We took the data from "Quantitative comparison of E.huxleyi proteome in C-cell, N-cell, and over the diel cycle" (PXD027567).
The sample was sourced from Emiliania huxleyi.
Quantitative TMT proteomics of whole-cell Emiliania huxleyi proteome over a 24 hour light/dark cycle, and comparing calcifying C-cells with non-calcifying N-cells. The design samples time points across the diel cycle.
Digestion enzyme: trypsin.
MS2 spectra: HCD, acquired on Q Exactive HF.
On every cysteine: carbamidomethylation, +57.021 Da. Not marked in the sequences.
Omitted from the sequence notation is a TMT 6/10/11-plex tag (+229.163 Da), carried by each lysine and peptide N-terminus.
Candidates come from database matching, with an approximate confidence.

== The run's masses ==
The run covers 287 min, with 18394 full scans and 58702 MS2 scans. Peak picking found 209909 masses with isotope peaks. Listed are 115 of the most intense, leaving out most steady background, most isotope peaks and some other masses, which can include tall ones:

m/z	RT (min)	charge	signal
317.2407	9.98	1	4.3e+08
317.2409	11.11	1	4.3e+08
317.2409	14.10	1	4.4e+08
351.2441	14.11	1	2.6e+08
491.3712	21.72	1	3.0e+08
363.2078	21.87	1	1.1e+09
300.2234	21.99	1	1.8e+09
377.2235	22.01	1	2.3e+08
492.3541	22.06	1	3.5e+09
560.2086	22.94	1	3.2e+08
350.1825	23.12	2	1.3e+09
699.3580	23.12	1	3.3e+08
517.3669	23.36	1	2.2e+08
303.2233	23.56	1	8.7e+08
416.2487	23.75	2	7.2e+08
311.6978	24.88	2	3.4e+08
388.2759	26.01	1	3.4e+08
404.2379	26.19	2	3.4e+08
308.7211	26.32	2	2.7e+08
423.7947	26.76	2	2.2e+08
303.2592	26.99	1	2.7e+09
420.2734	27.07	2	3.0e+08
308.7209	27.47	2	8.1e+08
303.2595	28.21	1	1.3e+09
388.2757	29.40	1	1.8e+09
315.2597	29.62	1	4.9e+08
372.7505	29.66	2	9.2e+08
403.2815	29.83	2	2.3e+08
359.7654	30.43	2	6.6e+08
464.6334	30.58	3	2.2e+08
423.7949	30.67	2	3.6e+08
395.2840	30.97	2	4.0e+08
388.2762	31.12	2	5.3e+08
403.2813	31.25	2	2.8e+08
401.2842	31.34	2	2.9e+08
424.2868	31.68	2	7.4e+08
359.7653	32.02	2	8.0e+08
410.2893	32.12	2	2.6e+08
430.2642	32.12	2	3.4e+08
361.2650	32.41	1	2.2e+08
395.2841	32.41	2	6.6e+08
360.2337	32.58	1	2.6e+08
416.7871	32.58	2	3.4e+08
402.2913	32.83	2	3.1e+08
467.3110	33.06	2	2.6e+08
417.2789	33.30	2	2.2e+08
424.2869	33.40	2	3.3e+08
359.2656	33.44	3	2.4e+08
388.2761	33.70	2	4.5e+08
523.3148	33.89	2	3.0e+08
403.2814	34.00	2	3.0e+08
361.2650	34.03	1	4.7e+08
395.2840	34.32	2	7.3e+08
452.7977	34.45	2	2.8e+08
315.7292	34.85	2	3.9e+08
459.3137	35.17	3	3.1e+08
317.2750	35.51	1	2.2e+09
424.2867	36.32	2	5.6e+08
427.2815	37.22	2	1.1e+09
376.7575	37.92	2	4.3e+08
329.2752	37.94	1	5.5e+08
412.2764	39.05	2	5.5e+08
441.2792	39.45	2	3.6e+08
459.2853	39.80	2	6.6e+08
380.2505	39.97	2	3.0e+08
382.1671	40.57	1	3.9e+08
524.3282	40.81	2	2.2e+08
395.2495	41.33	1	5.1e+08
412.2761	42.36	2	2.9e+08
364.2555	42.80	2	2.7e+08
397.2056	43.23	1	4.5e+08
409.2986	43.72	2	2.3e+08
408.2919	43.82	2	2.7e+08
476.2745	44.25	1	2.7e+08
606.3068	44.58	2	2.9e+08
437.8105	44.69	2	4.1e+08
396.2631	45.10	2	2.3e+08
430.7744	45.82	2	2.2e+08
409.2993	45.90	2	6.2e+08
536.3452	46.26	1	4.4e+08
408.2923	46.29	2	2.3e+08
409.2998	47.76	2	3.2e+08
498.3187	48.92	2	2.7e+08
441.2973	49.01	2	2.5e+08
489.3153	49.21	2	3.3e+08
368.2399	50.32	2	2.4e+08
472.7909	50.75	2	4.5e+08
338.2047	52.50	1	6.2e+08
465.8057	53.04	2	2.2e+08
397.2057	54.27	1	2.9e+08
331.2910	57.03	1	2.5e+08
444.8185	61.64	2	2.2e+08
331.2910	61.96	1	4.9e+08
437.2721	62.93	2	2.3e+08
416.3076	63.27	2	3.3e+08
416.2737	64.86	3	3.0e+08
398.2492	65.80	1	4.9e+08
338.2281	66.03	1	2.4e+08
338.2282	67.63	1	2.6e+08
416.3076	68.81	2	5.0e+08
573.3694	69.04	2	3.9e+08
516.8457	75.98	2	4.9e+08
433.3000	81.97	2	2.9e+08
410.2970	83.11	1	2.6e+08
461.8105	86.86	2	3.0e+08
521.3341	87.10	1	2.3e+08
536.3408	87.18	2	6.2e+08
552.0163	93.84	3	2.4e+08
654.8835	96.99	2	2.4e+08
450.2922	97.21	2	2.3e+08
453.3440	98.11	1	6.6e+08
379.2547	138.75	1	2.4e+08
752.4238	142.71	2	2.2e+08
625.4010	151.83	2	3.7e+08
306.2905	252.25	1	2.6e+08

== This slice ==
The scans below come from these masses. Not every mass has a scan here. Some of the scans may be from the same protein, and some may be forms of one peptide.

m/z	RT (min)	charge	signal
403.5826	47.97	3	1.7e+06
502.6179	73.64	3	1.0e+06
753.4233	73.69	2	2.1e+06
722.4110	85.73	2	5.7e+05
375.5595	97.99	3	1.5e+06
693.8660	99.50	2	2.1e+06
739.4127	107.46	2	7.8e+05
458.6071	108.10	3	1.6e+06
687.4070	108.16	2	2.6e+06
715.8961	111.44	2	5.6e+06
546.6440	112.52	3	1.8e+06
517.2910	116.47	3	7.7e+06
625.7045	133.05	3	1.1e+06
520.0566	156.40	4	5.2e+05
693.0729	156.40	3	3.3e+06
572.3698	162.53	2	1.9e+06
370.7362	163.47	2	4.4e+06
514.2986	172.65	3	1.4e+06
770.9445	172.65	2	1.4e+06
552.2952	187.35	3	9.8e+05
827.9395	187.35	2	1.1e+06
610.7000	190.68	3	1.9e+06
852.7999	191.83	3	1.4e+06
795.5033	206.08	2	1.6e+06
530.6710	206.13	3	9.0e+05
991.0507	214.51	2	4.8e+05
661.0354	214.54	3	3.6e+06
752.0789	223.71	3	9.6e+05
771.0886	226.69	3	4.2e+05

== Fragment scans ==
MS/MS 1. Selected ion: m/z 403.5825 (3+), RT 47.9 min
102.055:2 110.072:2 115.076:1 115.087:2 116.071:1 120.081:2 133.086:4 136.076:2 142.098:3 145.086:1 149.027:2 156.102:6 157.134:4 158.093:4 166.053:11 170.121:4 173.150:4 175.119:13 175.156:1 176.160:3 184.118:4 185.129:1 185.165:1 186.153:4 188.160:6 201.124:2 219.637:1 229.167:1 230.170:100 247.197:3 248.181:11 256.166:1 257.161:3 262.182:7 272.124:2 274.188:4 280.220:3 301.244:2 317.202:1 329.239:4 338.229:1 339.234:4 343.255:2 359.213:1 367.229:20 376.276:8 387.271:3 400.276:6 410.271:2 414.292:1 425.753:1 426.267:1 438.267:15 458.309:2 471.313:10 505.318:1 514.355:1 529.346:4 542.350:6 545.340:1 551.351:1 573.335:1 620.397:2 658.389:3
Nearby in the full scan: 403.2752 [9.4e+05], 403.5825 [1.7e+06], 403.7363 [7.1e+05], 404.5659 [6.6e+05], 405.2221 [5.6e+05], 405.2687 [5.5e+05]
Rank 1: HAIEAAIVR, probability 0.99
Source protein: Cullin family profile domain-containing protein (EMIHUDRAFT_443003, R1DW98)
Marked peaks: [(102.055, "Imm-E"), (110.072, "Imm-H"), (158.093, "y_1-NH3+"), (175.119, "y_1+"), (184.118, "b_1++"), (219.637, "b_2++"), (230.170, "intact tag"), (256.166, "AAI internal"), (257.161, "y_2-NH3+"), (272.124, "EAA internal"), (274.188, "y_2+"), (339.234, "a_1+"), (367.229, "b_1+"), (387.271, "y_3+"), (410.271, "a_2+"), (438.267, "b_2+"), (458.309, "y_4+"), (529.346, "y_5+"), (551.351, "b_3+"), (658.389, "y_6+")]

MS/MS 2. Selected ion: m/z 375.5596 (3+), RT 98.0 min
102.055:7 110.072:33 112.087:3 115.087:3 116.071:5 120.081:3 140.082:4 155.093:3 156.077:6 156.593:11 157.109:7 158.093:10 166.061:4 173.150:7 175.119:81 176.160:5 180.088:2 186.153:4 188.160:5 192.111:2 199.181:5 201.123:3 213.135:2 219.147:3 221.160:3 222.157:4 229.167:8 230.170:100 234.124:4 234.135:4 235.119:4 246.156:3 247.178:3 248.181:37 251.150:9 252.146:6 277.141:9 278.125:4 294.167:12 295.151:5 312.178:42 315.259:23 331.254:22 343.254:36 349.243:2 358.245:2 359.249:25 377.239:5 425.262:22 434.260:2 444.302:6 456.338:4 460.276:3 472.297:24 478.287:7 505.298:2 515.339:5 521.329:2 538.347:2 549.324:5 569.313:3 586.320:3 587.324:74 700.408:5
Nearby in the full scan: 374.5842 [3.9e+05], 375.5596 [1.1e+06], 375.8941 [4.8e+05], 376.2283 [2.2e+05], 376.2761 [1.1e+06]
Rank 1: IEDLIHR, probability 0.99
Source protein: Cullin family profile domain-containing protein (EMIHUDRAFT_443003, R1DW98)
Marked peaks: [(102.055, "Imm-E"), (110.072, "Imm-H"), (112.087, "Imm-R-NH3"), (156.593, "y_2++"), (157.109, "y_1-H2O+"), (158.093, "y_1-NH3+"), (175.119, "y_1+"), (213.135, "y_3++"), (230.170, "intact tag"), (251.150, "IH internal"), (294.167, "y_2-H2O+"), (295.151, "y_2-NH3+"), (312.178, "y_2+"), (315.259, "a_1+"), (343.254, "b_1+"), (425.262, "y_3+"), (444.302, "a_2+"), (472.297, "b_2+"), (538.347, "y_4+"), (569.313, "b_3-H2O+"), (587.324, "b_3+"), (700.408, "b_4+")]

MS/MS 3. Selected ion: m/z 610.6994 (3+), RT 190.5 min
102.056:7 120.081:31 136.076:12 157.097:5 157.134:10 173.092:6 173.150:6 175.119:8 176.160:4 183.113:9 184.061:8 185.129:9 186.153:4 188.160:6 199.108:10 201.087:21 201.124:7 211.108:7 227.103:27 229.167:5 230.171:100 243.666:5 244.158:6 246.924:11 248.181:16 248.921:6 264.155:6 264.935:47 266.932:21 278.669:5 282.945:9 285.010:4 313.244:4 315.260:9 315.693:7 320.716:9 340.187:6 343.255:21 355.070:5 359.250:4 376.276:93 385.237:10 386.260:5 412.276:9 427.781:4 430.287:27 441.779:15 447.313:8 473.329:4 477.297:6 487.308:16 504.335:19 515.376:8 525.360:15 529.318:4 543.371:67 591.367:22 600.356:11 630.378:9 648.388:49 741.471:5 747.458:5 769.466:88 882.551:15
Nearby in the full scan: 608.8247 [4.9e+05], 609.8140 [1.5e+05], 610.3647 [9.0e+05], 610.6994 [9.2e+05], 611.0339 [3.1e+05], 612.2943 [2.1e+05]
Rank 1: LSLPELAEVGSQK as its M+1 isotope, probability 0.99
Source protein: Cullin family profile domain-containing protein (EMIHUDRAFT_443003, R1DW98)
Marked peaks: [(102.056, "Imm-E"), (157.097, "VG internal"), (157.134, "LA-CO internal"), (173.092, "AE-CO internal"), (183.113, "SL-H2O internal"), (185.129, "LA internal"), (199.108, "PE-CO internal"), (201.087, "AE internal"), (201.124, "SL internal"), (227.103, "PE internal"), (230.171, "intact tag"), (244.158, "y_2-NH3++"), (315.260, "a_1+"), (315.693, "y_4-H2O++"), (340.187, "LPE internal"), (343.255, "b_1+"), (359.250, "y_1-NH3+"), (376.276, "y_1+"), (412.276, "b_2-H2O+"), (430.287, "b_2+"), (487.308, "y_2-NH3+"), (504.335, "y_2+"), (515.376, "a_3+"), (525.360, "b_3-H2O+"), (543.371, "b_3+"), (591.367, "y_3+"), (630.378, "y_4-H2O+"), (648.388, "y_4+"), (741.471, "a_5+"), (747.458, "y_5+"), (769.466, "b_5+"), (882.551, "b_6+")]

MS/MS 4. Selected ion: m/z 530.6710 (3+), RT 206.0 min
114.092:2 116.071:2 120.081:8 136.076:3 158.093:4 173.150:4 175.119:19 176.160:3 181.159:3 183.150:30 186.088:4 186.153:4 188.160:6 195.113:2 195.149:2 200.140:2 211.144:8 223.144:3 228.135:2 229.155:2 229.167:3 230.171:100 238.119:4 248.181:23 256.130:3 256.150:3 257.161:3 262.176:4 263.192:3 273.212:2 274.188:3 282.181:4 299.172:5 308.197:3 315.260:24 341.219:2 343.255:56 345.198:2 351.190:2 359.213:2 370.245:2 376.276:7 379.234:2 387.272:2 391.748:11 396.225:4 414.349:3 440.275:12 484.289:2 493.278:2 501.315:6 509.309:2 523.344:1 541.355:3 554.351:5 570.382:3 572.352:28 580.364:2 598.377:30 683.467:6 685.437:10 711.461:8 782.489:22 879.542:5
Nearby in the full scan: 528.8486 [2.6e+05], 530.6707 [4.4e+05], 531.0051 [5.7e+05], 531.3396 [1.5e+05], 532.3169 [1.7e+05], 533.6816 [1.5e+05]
Rank 1: IPTGLPPIANIVR, probability 0.99
Source protein: Cullin family profile domain-containing protein (EMIHUDRAFT_443003, R1DW98)
Marked peaks: [(158.093, "y_1-NH3+"), (175.119, "y_1+"), (183.150, "LP-CO internal"), (186.088, "AN internal"), (195.113, "PP internal"), (200.140, "NI-CO internal"), (211.144, "LP internal"), (228.135, "NI internal"), (230.171, "intact tag"), (238.119, "PTG-H2O internal"), (256.130, "PTG internal"), (257.161, "y_2-NH3+"), (274.188, "y_2+"), (282.181, "PIA internal"), (299.172, "IAN internal"), (308.197, "LPP internal"), (315.260, "a_1+"), (343.255, "b_1+"), (370.245, "y_3-NH3+"), (379.234, "PPIA internal"), (387.272, "y_3+"), (391.748, "y_7++"), (396.225, "PIAN internal"), (440.275, "y_8++"), (484.289, "y_4-NH3+"), (493.278, "PPIAN internal"), (501.315, "y_4+"), (509.309, "PIANI internal"), (523.344, "b_3-H2O+"), (541.355, "b_3+"), (570.382, "a_4+"), (572.352, "y_5+"), (580.364, "b_4-H2O+"), (598.377, "b_4+"), (683.467, "a_5+"), (685.437, "y_6+"), (711.461, "b_5+"), (782.489, "y_7+"), (879.542, "y_8+")]

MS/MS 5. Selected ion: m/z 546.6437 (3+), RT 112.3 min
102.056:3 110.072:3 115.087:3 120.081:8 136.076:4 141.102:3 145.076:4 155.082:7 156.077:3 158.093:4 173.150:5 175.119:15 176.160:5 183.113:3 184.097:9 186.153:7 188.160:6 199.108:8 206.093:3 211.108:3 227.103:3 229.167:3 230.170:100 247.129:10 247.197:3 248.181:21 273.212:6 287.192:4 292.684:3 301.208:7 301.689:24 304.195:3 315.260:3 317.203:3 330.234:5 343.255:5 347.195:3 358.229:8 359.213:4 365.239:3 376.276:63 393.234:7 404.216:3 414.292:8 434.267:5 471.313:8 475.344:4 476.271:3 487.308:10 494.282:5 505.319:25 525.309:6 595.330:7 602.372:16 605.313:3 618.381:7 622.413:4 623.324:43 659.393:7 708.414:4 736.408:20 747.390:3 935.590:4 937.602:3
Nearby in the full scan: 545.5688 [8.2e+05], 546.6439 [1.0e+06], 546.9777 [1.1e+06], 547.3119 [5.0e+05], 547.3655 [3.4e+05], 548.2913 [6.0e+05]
Rank 1: YTELVGSGPEK, probability 0.99
Source protein: Cullin family profile domain-containing protein (EMIHUDRAFT_443003, R1DW98)
Marked peaks: [(102.056, "Imm-E"), (136.076, "Imm-Y"), (155.082, "GP internal"), (199.108, "PE-CO internal"), (227.103, "PE internal"), (230.170, "intact tag"), (292.684, "y_3-H2O++"), (301.689, "y_3++"), (365.239, "a_1+"), (376.276, "y_1+"), (393.234, "b_1+"), (476.271, "b_2-H2O+"), (487.308, "y_2-H2O+"), (494.282, "b_2+"), (505.319, "y_2+"), (595.330, "a_3+"), (602.372, "y_3+"), (605.313, "b_3-H2O+"), (623.324, "b_3+"), (659.393, "y_4+"), (708.414, "a_4+"), (736.408, "b_4+")]

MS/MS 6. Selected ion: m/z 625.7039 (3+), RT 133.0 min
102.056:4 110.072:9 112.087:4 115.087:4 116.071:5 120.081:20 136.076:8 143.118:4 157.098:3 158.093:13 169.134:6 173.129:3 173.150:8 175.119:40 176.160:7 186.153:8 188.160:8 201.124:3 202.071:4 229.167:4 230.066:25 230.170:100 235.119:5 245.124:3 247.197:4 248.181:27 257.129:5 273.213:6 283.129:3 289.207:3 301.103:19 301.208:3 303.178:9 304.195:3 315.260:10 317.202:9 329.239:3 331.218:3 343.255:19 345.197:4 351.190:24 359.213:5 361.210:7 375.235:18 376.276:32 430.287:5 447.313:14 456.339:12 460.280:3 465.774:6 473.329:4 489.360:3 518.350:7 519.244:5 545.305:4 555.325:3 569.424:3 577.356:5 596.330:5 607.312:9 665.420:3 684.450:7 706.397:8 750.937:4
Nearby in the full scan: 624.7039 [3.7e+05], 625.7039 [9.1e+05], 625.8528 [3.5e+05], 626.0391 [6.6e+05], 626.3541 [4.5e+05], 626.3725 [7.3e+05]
Rank 1: LLLDNKTEDLSR, probability 0.70
Source protein: Cullin family profile domain-containing protein (EMIHUDRAFT_443003, R1DW98), if the peptide is right
Marked peaks: [(102.056, "Imm-E"), (112.087, "Imm-R-NH3"), (158.093, "y_1-NH3+"), (175.119, "y_1+"), (230.170, "intact tag"), (245.124, "y_2-NH3+"), (315.260, "a_1+"), (343.255, "b_1+"), (375.235, "y_3+"), (456.339, "b_2+"), (569.424, "b_3+"), (596.330, "y_8++"), (684.450, "b_4+"), (750.937, "b_9++")]

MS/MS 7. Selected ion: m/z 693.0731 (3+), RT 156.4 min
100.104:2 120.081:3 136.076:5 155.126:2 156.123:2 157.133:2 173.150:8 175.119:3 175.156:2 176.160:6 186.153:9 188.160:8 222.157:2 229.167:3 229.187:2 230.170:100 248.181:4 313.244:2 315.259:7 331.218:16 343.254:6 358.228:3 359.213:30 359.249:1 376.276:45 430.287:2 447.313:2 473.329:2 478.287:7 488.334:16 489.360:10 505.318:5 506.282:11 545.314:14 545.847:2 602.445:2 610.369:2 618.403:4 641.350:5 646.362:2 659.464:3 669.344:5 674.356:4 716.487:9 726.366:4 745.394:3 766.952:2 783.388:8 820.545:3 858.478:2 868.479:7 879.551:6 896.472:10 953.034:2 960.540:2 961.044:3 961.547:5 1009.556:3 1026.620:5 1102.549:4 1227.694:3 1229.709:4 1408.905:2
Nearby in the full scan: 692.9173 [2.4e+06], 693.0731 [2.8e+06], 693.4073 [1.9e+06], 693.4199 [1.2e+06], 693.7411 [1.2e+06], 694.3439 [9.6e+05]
Rank 1: LSDEALEDKLEK, probability 0.99
Source protein: Cullin family profile domain-containing protein (EMIHUDRAFT_443003, R1DW98)
Marked peaks: [(230.170, "intact tag"), (315.259, "a_1+"), (343.254, "b_1+"), (359.249, "y_1-NH3+"), (376.276, "y_1+"), (430.287, "b_2+"), (488.334, "y_4++"), (505.318, "y_2+"), (545.314, "b_3+"), (545.847, "y_5++"), (610.369, "y_6++"), (618.403, "y_3+"), (646.362, "a_4+"), (674.356, "b_4+"), (745.394, "b_5+"), (766.952, "y_9++"), (858.478, "b_6+"), (1102.549, "b_8+")]

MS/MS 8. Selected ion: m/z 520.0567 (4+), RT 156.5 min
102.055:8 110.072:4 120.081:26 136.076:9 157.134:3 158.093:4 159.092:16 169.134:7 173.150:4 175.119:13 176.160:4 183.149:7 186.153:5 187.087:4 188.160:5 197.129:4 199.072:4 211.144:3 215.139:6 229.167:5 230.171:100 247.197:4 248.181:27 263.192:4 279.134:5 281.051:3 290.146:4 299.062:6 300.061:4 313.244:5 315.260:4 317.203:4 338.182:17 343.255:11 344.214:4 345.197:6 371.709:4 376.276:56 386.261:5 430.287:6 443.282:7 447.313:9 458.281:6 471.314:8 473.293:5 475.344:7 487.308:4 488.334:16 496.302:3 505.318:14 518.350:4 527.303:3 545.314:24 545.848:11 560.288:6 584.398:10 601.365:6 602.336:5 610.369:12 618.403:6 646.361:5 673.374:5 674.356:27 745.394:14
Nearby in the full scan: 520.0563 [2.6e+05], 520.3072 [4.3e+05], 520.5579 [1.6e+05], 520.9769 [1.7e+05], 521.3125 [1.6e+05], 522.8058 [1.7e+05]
Same neutral mass as scan 7, in a different charge state and at about the same time. Shared peaks include scan 7's b_4+, b_5+, y_1+, y_2+, y_3+, y_4++, y_5++ and y_6++.
Rank 1: LSDEALEDKLEK, probability 0.99
Source protein: Cullin family profile domain-containing protein (EMIHUDRAFT_443003, R1DW98)
Marked peaks: [(102.055, "Imm-E"), (230.171, "intact tag"), (315.260, "a_1+"), (343.255, "b_1+"), (376.276, "y_1+"), (430.287, "b_2+"), (487.308, "y_2-H2O+"), (488.334, "y_4++"), (505.318, "y_2+"), (527.303, "b_3-H2O+"), (545.314, "b_3+"), (545.848, "y_5++"), (602.336, "EDK internal"), (610.369, "y_6++"), (618.403, "y_3+"), (646.361, "a_4+"), (674.356, "b_4+"), (745.394, "b_5+")]

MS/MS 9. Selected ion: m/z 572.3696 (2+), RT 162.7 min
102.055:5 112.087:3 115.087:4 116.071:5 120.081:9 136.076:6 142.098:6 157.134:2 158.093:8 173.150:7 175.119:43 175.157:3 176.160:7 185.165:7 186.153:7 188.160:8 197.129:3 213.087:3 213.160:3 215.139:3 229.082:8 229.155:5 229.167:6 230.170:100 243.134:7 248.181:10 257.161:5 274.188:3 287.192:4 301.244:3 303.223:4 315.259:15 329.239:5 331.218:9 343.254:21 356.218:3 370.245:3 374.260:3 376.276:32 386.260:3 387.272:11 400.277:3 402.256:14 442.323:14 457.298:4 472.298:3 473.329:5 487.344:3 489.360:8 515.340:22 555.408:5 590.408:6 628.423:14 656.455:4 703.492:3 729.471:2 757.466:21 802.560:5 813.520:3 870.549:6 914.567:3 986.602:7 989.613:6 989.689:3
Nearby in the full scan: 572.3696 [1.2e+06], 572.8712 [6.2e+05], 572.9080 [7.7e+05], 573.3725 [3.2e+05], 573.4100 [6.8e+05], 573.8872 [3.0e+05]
Rank 1: TAILELVR, probability 0.95
Source protein: Cullin family profile domain-containing protein (EMIHUDRAFT_443003, R1DW98)
Marked peaks: [(102.055, "Imm-E"), (112.087, "Imm-R-NH3"), (158.093, "y_1-NH3+"), (175.119, "y_1+"), (230.170, "intact tag"), (257.161, "y_2-NH3+"), (274.188, "y_2+"), (303.223, "a_1+"), (331.218, "b_1+"), (356.218, "ILE internal"), (370.245, "y_3-NH3+"), (374.260, "a_2+"), (387.272, "y_3+"), (402.256, "b_2+"), (487.344, "a_3+"), (515.340, "b_3+"), (628.423, "b_4+"), (729.471, "a_5+"), (757.466, "b_5+"), (813.520, "y_7+"), (870.549, "b_6+")]

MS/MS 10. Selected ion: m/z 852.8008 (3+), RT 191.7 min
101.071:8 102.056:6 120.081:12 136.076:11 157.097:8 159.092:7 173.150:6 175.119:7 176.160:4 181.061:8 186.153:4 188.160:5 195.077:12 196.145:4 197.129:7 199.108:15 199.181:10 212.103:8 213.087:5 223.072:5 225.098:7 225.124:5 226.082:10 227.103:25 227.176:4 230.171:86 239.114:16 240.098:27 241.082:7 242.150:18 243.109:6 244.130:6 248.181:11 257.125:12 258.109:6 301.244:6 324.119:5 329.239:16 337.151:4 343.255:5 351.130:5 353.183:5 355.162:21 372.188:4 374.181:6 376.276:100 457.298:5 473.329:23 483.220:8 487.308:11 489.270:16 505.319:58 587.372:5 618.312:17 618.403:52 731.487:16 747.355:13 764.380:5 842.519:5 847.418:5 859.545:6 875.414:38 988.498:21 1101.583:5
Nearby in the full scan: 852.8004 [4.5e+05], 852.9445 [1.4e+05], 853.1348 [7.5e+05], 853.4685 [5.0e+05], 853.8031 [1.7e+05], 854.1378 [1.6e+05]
Rank 1: VCEEQLLQNPEQQLLEK, probability 0.99
Source protein: Cullin family profile domain-containing protein (EMIHUDRAFT_443003, R1DW98)
Marked peaks: [(101.071, "Imm-Q"), (102.056, "Imm-E"), (199.108, "PE-CO internal"), (199.181, "LL-CO internal"), (212.103, "NP internal"), (227.103, "PE internal"), (227.176, "LL internal"), (230.171, "intact tag"), (240.098, "EQ-H2O internal"), (242.150, "QL internal"), (243.109, "QN internal"), (257.125, "QQ internal"), (258.109, "EQ internal"), (301.244, "a_1+"), (329.239, "b_1+"), (337.151, "PEQ-H2O internal"), (355.162, "PEQ internal"), (376.276, "y_1+"), (483.220, "PEQQ internal"), (487.308, "y_2-H2O+"), (489.270, "b_2+"), (505.319, "y_2+"), (618.312, "b_3+"), (618.403, "y_3+"), (731.487, "y_4+"), (747.355, "b_4+"), (842.519, "y_5-NH3+"), (847.418, "a_5+"), (859.545, "y_5+"), (875.414, "b_5+"), (988.498, "b_6+"), (1101.583, "b_7+")]

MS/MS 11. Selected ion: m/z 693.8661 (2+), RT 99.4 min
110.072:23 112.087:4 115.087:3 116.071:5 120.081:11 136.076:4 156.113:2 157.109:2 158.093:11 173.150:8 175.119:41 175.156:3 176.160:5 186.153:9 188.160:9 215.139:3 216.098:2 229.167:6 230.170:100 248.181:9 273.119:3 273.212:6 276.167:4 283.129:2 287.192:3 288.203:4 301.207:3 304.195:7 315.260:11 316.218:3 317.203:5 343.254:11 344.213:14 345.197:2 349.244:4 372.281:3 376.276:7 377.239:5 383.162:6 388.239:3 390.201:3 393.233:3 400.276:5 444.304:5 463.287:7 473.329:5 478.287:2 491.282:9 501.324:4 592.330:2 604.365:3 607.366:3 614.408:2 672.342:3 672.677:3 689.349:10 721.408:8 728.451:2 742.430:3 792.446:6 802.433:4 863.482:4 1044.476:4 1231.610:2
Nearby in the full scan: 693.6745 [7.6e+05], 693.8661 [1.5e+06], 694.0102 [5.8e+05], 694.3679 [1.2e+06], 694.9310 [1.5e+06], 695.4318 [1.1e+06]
Rank 1: ITYNAAFSDR, probability 0.99
Source protein: Cullin family profile domain-containing protein (EMIHUDRAFT_443003, R1DW98)
Marked peaks: [(112.087, "Imm-R-NH3"), (120.081, "Imm-F"), (136.076, "Imm-Y"), (157.109, "y_1-H2O+"), (158.093, "y_1-NH3+"), (175.119, "y_1+"), (230.170, "intact tag"), (273.119, "y_2-NH3+"), (315.260, "a_1+"), (343.254, "b_1+"), (444.304, "b_2+"), (607.366, "b_3+"), (721.408, "b_4+"), (792.446, "b_5+"), (863.482, "b_6+"), (1044.476, "y_9+")]

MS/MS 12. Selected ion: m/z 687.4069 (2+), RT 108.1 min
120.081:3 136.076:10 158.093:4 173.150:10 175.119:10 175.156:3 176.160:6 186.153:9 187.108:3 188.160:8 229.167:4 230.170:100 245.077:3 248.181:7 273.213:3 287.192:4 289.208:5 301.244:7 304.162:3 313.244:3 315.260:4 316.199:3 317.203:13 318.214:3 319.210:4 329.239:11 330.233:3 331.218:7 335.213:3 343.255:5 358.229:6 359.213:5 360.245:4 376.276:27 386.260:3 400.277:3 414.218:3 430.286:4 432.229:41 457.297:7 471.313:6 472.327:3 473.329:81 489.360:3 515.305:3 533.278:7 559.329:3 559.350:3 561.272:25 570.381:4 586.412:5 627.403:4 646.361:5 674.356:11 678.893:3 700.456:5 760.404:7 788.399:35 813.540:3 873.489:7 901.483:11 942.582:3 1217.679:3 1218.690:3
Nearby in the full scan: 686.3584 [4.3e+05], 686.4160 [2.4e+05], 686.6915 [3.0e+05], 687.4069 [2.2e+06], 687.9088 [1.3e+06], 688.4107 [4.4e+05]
Rank 1: SDELNLPK, probability 0.99
Source protein: Cullin family profile domain-containing protein (EMIHUDRAFT_443003, R1DW98)
Marked peaks: [(230.170, "intact tag"), (245.077, "DE internal"), (289.208, "a_1+"), (317.203, "b_1+"), (376.276, "y_1+"), (414.218, "b_2-H2O+"), (432.229, "b_2+"), (473.329, "y_2+"), (533.278, "a_3+"), (561.272, "b_3+"), (586.412, "y_3+"), (646.361, "a_4+"), (674.356, "b_4+"), (678.893, "precursor-NH3++"), (700.456, "y_4+"), (760.404, "a_5+"), (788.399, "b_5+"), (813.540, "y_5+"), (873.489, "a_6+"), (901.483, "b_6+"), (942.582, "y_6+")]

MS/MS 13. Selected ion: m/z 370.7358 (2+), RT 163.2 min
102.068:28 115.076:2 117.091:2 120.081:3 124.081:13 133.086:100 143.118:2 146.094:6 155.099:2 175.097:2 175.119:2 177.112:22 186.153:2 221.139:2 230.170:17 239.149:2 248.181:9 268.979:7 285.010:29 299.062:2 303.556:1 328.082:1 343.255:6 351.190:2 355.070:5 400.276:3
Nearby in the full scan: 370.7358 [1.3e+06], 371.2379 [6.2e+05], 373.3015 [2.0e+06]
Rank 1: not identified

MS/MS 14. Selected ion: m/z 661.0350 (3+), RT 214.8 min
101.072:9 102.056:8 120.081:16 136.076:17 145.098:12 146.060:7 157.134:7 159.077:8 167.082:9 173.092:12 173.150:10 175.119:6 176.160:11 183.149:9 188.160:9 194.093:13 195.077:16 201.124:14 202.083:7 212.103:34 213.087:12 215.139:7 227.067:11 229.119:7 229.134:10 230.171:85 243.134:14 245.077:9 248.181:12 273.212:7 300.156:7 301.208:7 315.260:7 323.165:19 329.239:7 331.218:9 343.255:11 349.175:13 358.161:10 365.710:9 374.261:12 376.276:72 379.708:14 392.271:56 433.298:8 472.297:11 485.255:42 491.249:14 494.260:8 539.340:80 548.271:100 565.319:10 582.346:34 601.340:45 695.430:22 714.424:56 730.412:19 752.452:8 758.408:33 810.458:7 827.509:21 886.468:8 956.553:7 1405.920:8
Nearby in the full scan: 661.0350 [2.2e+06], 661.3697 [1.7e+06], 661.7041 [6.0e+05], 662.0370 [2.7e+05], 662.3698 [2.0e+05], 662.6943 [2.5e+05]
Rank 1: IEEILEDASGGVYK, probability 0.99
Source protein: Cullin family profile domain-containing protein (EMIHUDRAFT_443003, R1DW98)
Marked peaks: [(102.056, "Imm-E"), (136.076, "Imm-Y"), (202.083, "SGG internal"), (230.171, "intact tag"), (315.260, "a_1+"), (343.255, "b_1+"), (358.161, "LED internal"), (376.276, "y_1+"), (472.297, "b_2+"), (539.340, "y_2+"), (601.340, "b_3+"), (695.430, "y_4+"), (714.424, "b_4+"), (752.452, "y_5+"), (827.509, "b_5+"), (956.553, "b_6+")]

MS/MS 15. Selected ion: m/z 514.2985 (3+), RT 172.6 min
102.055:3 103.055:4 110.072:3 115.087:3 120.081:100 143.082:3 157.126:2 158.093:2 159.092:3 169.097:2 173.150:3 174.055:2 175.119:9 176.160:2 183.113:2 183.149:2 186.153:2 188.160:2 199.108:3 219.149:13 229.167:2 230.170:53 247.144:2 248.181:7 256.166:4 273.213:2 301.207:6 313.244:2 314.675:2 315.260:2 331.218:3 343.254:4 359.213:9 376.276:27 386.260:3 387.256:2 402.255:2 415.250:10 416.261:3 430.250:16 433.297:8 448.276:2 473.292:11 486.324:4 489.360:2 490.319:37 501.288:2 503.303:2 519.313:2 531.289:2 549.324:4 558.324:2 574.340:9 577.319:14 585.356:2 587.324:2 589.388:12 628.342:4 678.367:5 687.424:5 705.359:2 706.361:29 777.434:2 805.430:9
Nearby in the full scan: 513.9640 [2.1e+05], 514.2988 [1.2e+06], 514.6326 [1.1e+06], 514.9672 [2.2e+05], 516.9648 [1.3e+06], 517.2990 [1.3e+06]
Rank 1: EAFEVFVNK, probability 0.99
Source protein: Cullin family profile domain-containing protein (EMIHUDRAFT_443003, R1DW98)
Marked peaks: [(102.055, "Imm-E"), (120.081, "Imm-F"), (219.149, "VF-CO internal"), (230.170, "intact tag"), (247.144, "VF internal"), (331.218, "a_1+"), (359.213, "b_1+"), (376.276, "y_1+"), (402.255, "a_2+"), (430.250, "b_2+"), (473.292, "y_2-NH3+"), (490.319, "y_2+"), (549.324, "a_3+"), (577.319, "b_3+"), (589.388, "y_3+"), (678.367, "a_4+"), (706.361, "b_4+"), (777.434, "a_5+"), (805.430, "b_5+")]

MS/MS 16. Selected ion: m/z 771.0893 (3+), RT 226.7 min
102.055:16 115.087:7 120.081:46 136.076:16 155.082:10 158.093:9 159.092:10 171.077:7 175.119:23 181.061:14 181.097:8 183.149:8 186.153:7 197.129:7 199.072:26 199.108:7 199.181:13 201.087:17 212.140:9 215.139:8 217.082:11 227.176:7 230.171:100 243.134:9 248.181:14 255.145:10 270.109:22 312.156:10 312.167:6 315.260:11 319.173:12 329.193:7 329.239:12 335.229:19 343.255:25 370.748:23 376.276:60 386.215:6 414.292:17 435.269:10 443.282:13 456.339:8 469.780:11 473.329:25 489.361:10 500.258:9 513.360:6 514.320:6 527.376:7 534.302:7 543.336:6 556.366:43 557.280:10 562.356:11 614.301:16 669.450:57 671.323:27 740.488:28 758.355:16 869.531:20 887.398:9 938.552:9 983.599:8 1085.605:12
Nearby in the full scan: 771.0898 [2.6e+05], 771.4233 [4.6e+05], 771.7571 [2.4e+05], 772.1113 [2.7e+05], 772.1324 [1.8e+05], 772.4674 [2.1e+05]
Rank 1: VNLLAESELLLESGGGGGGGPR, probability 0.99
Source protein: Uncharacterized protein (EHUX00137_LOCUS36262, A0A7S3TCR7)
Marked peaks: [(102.055, "Imm-E"), (158.093, "y_1-NH3+"), (175.119, "y_1+"), (230.171, "intact tag"), (255.145, "y_2-NH3+"), (312.167, "y_3-NH3+"), (329.193, "y_3+"), (329.239, "b_1+"), (386.215, "y_4+"), (443.282, "b_2+"), (500.258, "y_6+"), (556.366, "b_3+"), (557.280, "y_7+"), (614.301, "y_8+"), (669.450, "b_4+"), (671.323, "y_9+"), (740.488, "b_5+"), (758.355, "y_10+"), (869.531, "b_6+"), (887.398, "y_11+"), (938.552, "b_7-H2O+"), (1085.605, "b_8+")]

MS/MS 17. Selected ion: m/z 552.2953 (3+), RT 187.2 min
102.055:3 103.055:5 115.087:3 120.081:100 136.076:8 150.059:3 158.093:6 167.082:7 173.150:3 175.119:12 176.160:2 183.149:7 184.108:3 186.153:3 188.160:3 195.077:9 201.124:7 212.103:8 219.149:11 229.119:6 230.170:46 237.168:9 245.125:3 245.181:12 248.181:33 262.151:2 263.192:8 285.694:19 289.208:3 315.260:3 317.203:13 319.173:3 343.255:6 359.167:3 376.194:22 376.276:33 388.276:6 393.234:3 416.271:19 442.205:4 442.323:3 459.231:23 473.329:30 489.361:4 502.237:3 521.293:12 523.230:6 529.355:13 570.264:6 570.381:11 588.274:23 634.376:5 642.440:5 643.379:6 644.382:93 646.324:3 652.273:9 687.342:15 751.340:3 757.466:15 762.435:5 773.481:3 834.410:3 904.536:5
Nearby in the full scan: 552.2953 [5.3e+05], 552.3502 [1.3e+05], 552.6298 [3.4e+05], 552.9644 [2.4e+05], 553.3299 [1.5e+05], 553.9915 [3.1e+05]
Rank 1: SVIDIFVEM(+15.99)GGSR, probability 0.99
Source protein: Cullin family profile domain-containing protein (EMIHUDRAFT_443003, R1DW98)
Marked peaks: [(102.055, "Imm-E"), (120.081, "Imm-F"), (158.093, "y_1-NH3+"), (175.119, "y_1+"), (201.124, "ID-CO internal"), (229.119, "ID internal"), (230.170, "intact tag"), (245.125, "y_2-NH3+"), (262.151, "y_2+"), (289.208, "a_1+"), (317.203, "b_1+"), (319.173, "y_3+"), (359.167, "y_4-NH3+"), (376.194, "y_4+"), (388.276, "a_2+"), (416.271, "b_2+"), (459.231, "y_5-CH4SO+"), (523.230, "y_5+"), (529.355, "b_3+"), (588.274, "y_6-CH4SO+"), (644.382, "b_4+"), (652.273, "y_6+"), (687.342, "y_7-CH4SO+"), (751.340, "y_7+"), (757.466, "b_5+"), (834.410, "y_8-CH4SO+"), (904.536, "b_6+")]

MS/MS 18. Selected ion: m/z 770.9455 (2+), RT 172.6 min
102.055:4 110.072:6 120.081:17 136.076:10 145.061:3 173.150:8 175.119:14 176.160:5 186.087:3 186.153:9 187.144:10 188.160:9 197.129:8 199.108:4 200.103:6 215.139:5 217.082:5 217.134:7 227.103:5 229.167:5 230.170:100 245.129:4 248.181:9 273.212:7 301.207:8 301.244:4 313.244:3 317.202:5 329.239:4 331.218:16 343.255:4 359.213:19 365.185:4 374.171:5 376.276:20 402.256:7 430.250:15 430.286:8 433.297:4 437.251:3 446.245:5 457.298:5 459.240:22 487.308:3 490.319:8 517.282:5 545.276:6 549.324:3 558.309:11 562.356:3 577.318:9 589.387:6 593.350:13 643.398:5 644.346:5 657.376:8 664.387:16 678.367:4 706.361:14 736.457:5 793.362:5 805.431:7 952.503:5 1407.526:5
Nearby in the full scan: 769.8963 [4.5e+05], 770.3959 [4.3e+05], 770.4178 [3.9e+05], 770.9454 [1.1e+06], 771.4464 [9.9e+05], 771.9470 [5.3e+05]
Same neutral mass as scan 15, at another charge and at about the same time. Shared peaks include scan 15's b_1+, b_2+, b_3+, b_4+, b_5+, y_1+, y_2+ and y_3+.
Rank 1: EAFEVFVNK, probability 0.99
Source protein: Cullin family profile domain-containing protein (EMIHUDRAFT_443003, R1DW98)
Marked peaks: [(102.055, "Imm-E"), (120.081, "Imm-F"), (230.170, "intact tag"), (331.218, "a_1+"), (359.213, "b_1+"), (376.276, "y_1+"), (402.256, "a_2+"), (430.250, "b_2+"), (490.319, "y_2+"), (549.324, "a_3+"), (577.318, "b_3+"), (589.387, "y_3+"), (678.367, "a_4+"), (706.361, "b_4+"), (736.457, "y_4+"), (805.431, "b_5+"), (952.503, "b_6+")]

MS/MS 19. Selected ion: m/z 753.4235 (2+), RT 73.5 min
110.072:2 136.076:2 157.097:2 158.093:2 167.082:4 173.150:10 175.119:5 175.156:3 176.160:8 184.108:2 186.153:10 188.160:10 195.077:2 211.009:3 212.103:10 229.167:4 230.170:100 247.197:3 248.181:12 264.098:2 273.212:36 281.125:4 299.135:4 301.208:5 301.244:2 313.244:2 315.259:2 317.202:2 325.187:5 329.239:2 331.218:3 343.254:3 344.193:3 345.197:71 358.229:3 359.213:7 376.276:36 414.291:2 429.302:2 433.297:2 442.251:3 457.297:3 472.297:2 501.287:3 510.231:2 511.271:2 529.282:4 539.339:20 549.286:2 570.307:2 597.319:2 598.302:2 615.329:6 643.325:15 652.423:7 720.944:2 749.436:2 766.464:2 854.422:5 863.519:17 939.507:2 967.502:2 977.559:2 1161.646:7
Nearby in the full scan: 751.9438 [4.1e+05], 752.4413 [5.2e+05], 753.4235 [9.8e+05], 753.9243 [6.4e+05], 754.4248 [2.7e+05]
Rank 1: DPSNPNLYK, probability 0.99
Source protein: Cullin family profile domain-containing protein (EMIHUDRAFT_443003, R1DW98)
Marked peaks: [(136.076, "Imm-Y"), (184.108, "NP-CO internal"), (212.103, "NP internal"), (230.170, "intact tag"), (281.125, "PSN-H2O internal"), (299.135, "PSN internal"), (317.202, "a_1+"), (325.187, "PNL internal"), (345.197, "b_1+"), (376.276, "y_1+"), (442.251, "b_2+"), (501.287, "a_3+"), (510.231, "PSNPN internal"), (511.271, "b_3-H2O+"), (529.282, "b_3+"), (539.339, "y_2+"), (615.329, "a_4+"), (643.325, "b_4+"), (652.423, "y_3+"), (749.436, "y_4-NH3+"), (766.464, "y_4+"), (854.422, "b_6+"), (863.519, "y_5+"), (939.507, "a_7+"), (967.502, "b_7+"), (977.559, "y_6+"), (1161.646, "y_8+")]

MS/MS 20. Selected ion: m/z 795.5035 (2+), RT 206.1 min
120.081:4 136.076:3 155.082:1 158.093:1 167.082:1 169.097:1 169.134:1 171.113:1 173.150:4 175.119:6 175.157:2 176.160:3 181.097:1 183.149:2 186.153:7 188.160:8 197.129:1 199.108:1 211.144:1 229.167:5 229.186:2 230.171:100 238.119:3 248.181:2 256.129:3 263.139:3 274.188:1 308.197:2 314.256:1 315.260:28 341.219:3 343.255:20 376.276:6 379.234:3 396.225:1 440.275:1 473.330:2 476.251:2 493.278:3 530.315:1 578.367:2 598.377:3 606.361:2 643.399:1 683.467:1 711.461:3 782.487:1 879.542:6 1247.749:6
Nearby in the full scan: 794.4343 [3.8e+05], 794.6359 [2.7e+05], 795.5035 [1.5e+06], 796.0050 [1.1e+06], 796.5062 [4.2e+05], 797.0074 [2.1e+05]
Same neutral mass as scan 4, at another charge and at about the same time. Shared peaks include scan 4's b_1+, b_4+, b_5+, y_1+, y_2+, y_7+, y_8+ and y_8++.
Rank 1: IPTGLPPIANIVR, probability 0.99
Source protein: Cullin family profile domain-containing protein (EMIHUDRAFT_443003, R1DW98)
Marked peaks: [(158.093, "y_1-NH3+"), (175.119, "y_1+"), (230.171, "intact tag"), (238.119, "PTG-H2O internal"), (256.129, "PTG internal"), (274.188, "y_2+"), (308.197, "LPP internal"), (315.260, "a_1+"), (343.255, "b_1+"), (379.234, "PPIA internal"), (396.225, "PIAN internal"), (440.275, "y_8++"), (493.278, "PPIAN internal"), (598.377, "b_4+"), (606.361, "PPIANI internal"), (683.467, "a_5+"), (711.461, "b_5+"), (782.487, "y_7+"), (879.542, "y_8+"), (1247.749, "y_12+")]

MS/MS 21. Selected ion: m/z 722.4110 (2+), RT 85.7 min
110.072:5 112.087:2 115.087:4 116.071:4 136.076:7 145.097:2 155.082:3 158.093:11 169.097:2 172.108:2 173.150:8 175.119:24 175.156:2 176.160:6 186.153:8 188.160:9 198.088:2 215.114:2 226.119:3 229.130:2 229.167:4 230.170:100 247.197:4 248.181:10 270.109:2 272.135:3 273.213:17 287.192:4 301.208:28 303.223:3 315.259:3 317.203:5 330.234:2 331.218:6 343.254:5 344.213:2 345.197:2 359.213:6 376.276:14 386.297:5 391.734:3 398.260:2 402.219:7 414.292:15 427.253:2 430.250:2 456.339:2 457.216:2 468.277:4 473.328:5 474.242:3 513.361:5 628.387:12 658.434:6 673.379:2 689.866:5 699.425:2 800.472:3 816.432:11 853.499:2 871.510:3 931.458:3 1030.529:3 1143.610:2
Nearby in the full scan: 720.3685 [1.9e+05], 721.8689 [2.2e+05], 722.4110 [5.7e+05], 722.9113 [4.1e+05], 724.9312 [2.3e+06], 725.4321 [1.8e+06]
Rank 1: ALVDATAVGGAGGR, probability 0.99
Source protein: Uncharacterized protein (EHUX00137_LOCUS36262, A0A7S3TCR7)
Marked peaks: [(112.087, "Imm-R-NH3"), (158.093, "y_1-NH3+"), (175.119, "y_1+"), (215.114, "y_2-NH3+"), (230.170, "intact tag"), (272.135, "y_3-NH3+"), (273.213, "a_1+"), (301.208, "b_1+"), (386.297, "a_2+"), (414.292, "b_2+"), (457.216, "y_6-NH3+"), (474.242, "y_6+"), (513.361, "b_3+"), (628.387, "b_4+"), (699.425, "b_5+"), (800.472, "b_6+"), (816.432, "y_10+"), (853.499, "b_7-H2O+"), (871.510, "b_7+"), (931.458, "y_11+"), (1030.529, "y_12+"), (1143.610, "y_13+")]

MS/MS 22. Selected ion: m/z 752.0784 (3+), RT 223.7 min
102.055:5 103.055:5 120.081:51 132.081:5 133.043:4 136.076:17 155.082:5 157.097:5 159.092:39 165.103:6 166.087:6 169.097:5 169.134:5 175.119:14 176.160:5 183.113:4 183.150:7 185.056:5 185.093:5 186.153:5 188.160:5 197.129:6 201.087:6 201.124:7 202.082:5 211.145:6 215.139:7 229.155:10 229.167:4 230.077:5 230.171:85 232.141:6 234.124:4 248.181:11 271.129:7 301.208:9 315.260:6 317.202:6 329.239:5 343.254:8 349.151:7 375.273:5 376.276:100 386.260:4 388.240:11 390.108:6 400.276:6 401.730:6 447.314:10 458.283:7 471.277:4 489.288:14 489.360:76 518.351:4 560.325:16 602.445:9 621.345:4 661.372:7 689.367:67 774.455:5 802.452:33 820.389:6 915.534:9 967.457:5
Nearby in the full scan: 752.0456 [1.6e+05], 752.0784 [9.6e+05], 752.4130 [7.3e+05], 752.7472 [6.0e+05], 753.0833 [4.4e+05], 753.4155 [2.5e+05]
Rank 1: SATAELLSNFCDNLLK, probability 0.99
Source protein: Cullin family profile domain-containing protein (EMIHUDRAFT_443003, R1DW98)
Marked peaks: [(102.055, "Imm-E"), (120.081, "Imm-F"), (133.043, "Imm-C(cam)"), (183.113, "LS-H2O internal"), (201.087, "AE internal"), (201.124, "LS internal"), (202.082, "SN internal"), (230.077, "DN internal"), (230.171, "intact tag"), (317.202, "b_1+"), (349.151, "SNF internal"), (376.276, "y_1+"), (388.240, "b_2+"), (390.108, "CDN internal"), (471.277, "b_3-H2O+"), (489.288, "b_3+"), (489.360, "y_2+"), (560.325, "b_4+"), (602.445, "y_3+"), (661.372, "a_5+"), (689.367, "b_5+"), (774.455, "a_6+"), (802.452, "b_6+"), (915.534, "b_7+")]

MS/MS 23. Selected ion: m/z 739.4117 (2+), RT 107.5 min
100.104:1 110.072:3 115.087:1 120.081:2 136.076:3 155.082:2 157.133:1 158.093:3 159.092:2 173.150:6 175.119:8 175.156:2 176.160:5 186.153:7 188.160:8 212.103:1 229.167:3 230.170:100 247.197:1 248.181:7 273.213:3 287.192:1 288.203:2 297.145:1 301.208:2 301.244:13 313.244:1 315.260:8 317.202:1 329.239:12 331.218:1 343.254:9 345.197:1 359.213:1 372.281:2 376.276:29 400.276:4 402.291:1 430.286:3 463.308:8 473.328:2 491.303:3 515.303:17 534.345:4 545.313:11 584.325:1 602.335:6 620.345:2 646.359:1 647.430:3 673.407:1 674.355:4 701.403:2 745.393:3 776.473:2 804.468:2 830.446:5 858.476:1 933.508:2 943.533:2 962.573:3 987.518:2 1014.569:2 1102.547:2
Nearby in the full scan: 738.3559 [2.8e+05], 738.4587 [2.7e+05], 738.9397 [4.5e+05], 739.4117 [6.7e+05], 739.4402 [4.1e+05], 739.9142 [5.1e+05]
Relative to scan 7, this peptide measures about 599.39 Da lighter. The peaks in common include that scan's b_1+, b_2+, b_3+, b_4+, b_5+, b_6+, b_8+ and y_1+.
Rank 1: LSDEALEDK, probability 0.99
Source protein: Cullin family profile domain-containing protein (EMIHUDRAFT_443003, R1DW98)
Marked peaks: [(230.170, "intact tag"), (315.260, "a_1+"), (343.254, "b_1+"), (376.276, "y_1+"), (402.291, "a_2+"), (430.286, "b_2+"), (491.303, "y_2+"), (545.313, "b_3+"), (602.335, "y_3-H2O+"), (620.345, "y_3+"), (646.359, "a_4+"), (674.355, "b_4+"), (745.393, "b_5+"), (804.468, "y_5+"), (858.476, "b_6+"), (933.508, "y_6+"), (987.518, "b_7+"), (1102.547, "b_8+")]

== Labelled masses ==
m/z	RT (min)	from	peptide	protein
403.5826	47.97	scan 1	HAIEAAIVR	Cullin family profile domain-containing protein (R1DW98)
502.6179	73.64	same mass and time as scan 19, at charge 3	DPSNPNLYK	Cullin family profile domain-containing protein (R1DW98)
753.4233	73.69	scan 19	DPSNPNLYK	Cullin family profile domain-containing protein (R1DW98)
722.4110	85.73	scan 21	ALVDATAVGGAGGR	Uncharacterized protein (A0A7S3TCR7)
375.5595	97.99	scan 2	IEDLIHR	Cullin family profile domain-containing protein (R1DW98)
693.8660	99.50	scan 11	ITYNAAFSDR	Cullin family profile domain-containing protein (R1DW98)
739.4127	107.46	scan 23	LSDEALEDK	Cullin family profile domain-containing protein (R1DW98)
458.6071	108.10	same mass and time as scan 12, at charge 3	SDELNLPK	Cullin family profile domain-containing protein (R1DW98)
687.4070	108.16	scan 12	SDELNLPK	Cullin family profile domain-containing protein (R1DW98)
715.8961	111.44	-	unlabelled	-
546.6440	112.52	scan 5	YTELVGSGPEK	Cullin family profile domain-containing protein (R1DW98)
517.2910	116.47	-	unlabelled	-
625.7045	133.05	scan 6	LLLDNKTEDLSR (uncertain)	Cullin family profile domain-containing protein (R1DW98), if the peptide is right
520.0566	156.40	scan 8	LSDEALEDKLEK	Cullin family profile domain-containing protein (R1DW98)
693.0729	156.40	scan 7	LSDEALEDKLEK	Cullin family profile domain-containing protein (R1DW98)
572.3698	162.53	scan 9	TAILELVR	Cullin family profile domain-containing protein (R1DW98)
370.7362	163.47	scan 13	unlabelled	-
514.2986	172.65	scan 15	EAFEVFVNK	Cullin family profile domain-containing protein (R1DW98)
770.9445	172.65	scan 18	EAFEVFVNK	Cullin family profile domain-containing protein (R1DW98)
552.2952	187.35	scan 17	SVIDIFVEM(+15.99)GGSR	Cullin family profile domain-containing protein (R1DW98)
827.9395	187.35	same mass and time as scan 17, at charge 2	SVIDIFVEM(+15.99)GGSR	Cullin family profile domain-containing protein (R1DW98)
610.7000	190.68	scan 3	LSLPELAEVGSQK as its M+1 isotope	Cullin family profile domain-containing protein (R1DW98)
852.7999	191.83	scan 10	VCEEQLLQNPEQQLLEK	Cullin family profile domain-containing protein (R1DW98)
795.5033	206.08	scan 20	IPTGLPPIANIVR	Cullin family profile domain-containing protein (R1DW98)
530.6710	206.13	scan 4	IPTGLPPIANIVR	Cullin family profile domain-containing protein (R1DW98)
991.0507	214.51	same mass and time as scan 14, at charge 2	IEEILEDASGGVYK	Cullin family profile domain-containing protein (R1DW98)
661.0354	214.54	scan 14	IEEILEDASGGVYK	Cullin family profile domain-containing protein (R1DW98)
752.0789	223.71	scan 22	SATAELLSNFCDNLLK	Cullin family profile domain-containing protein (R1DW98)
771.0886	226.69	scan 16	VNLLAESELLLESGGGGGGGPR	Uncharacterized protein (A0A7S3TCR7)

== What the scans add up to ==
- Scans 1, 2, 3, 4, 5, 7, 8, 9, 10, 11, 12, 14, 15, 17, 18, 19, 20, 22 and 23: 16 peptides of Cullin family profile domain-containing protein (EMIHUDRAFT_443003, R1DW98). These scans cover residues 23-36, 159-171, 186-193, 208-220, 288-304, 331-343, 379-389, 404-412, 417-432, 438-449, 552-559, 672-681, 712-720, 756-762 and 768-776 of its 779 residues. Scan 6 may belong here too.
- Scans 16 and 21: 2 peptides of Uncharacterized protein (EHUX00137_LOCUS36262, A0A7S3TCR7). These scans cover residues 58-71 and 170-191 of its 464 residues.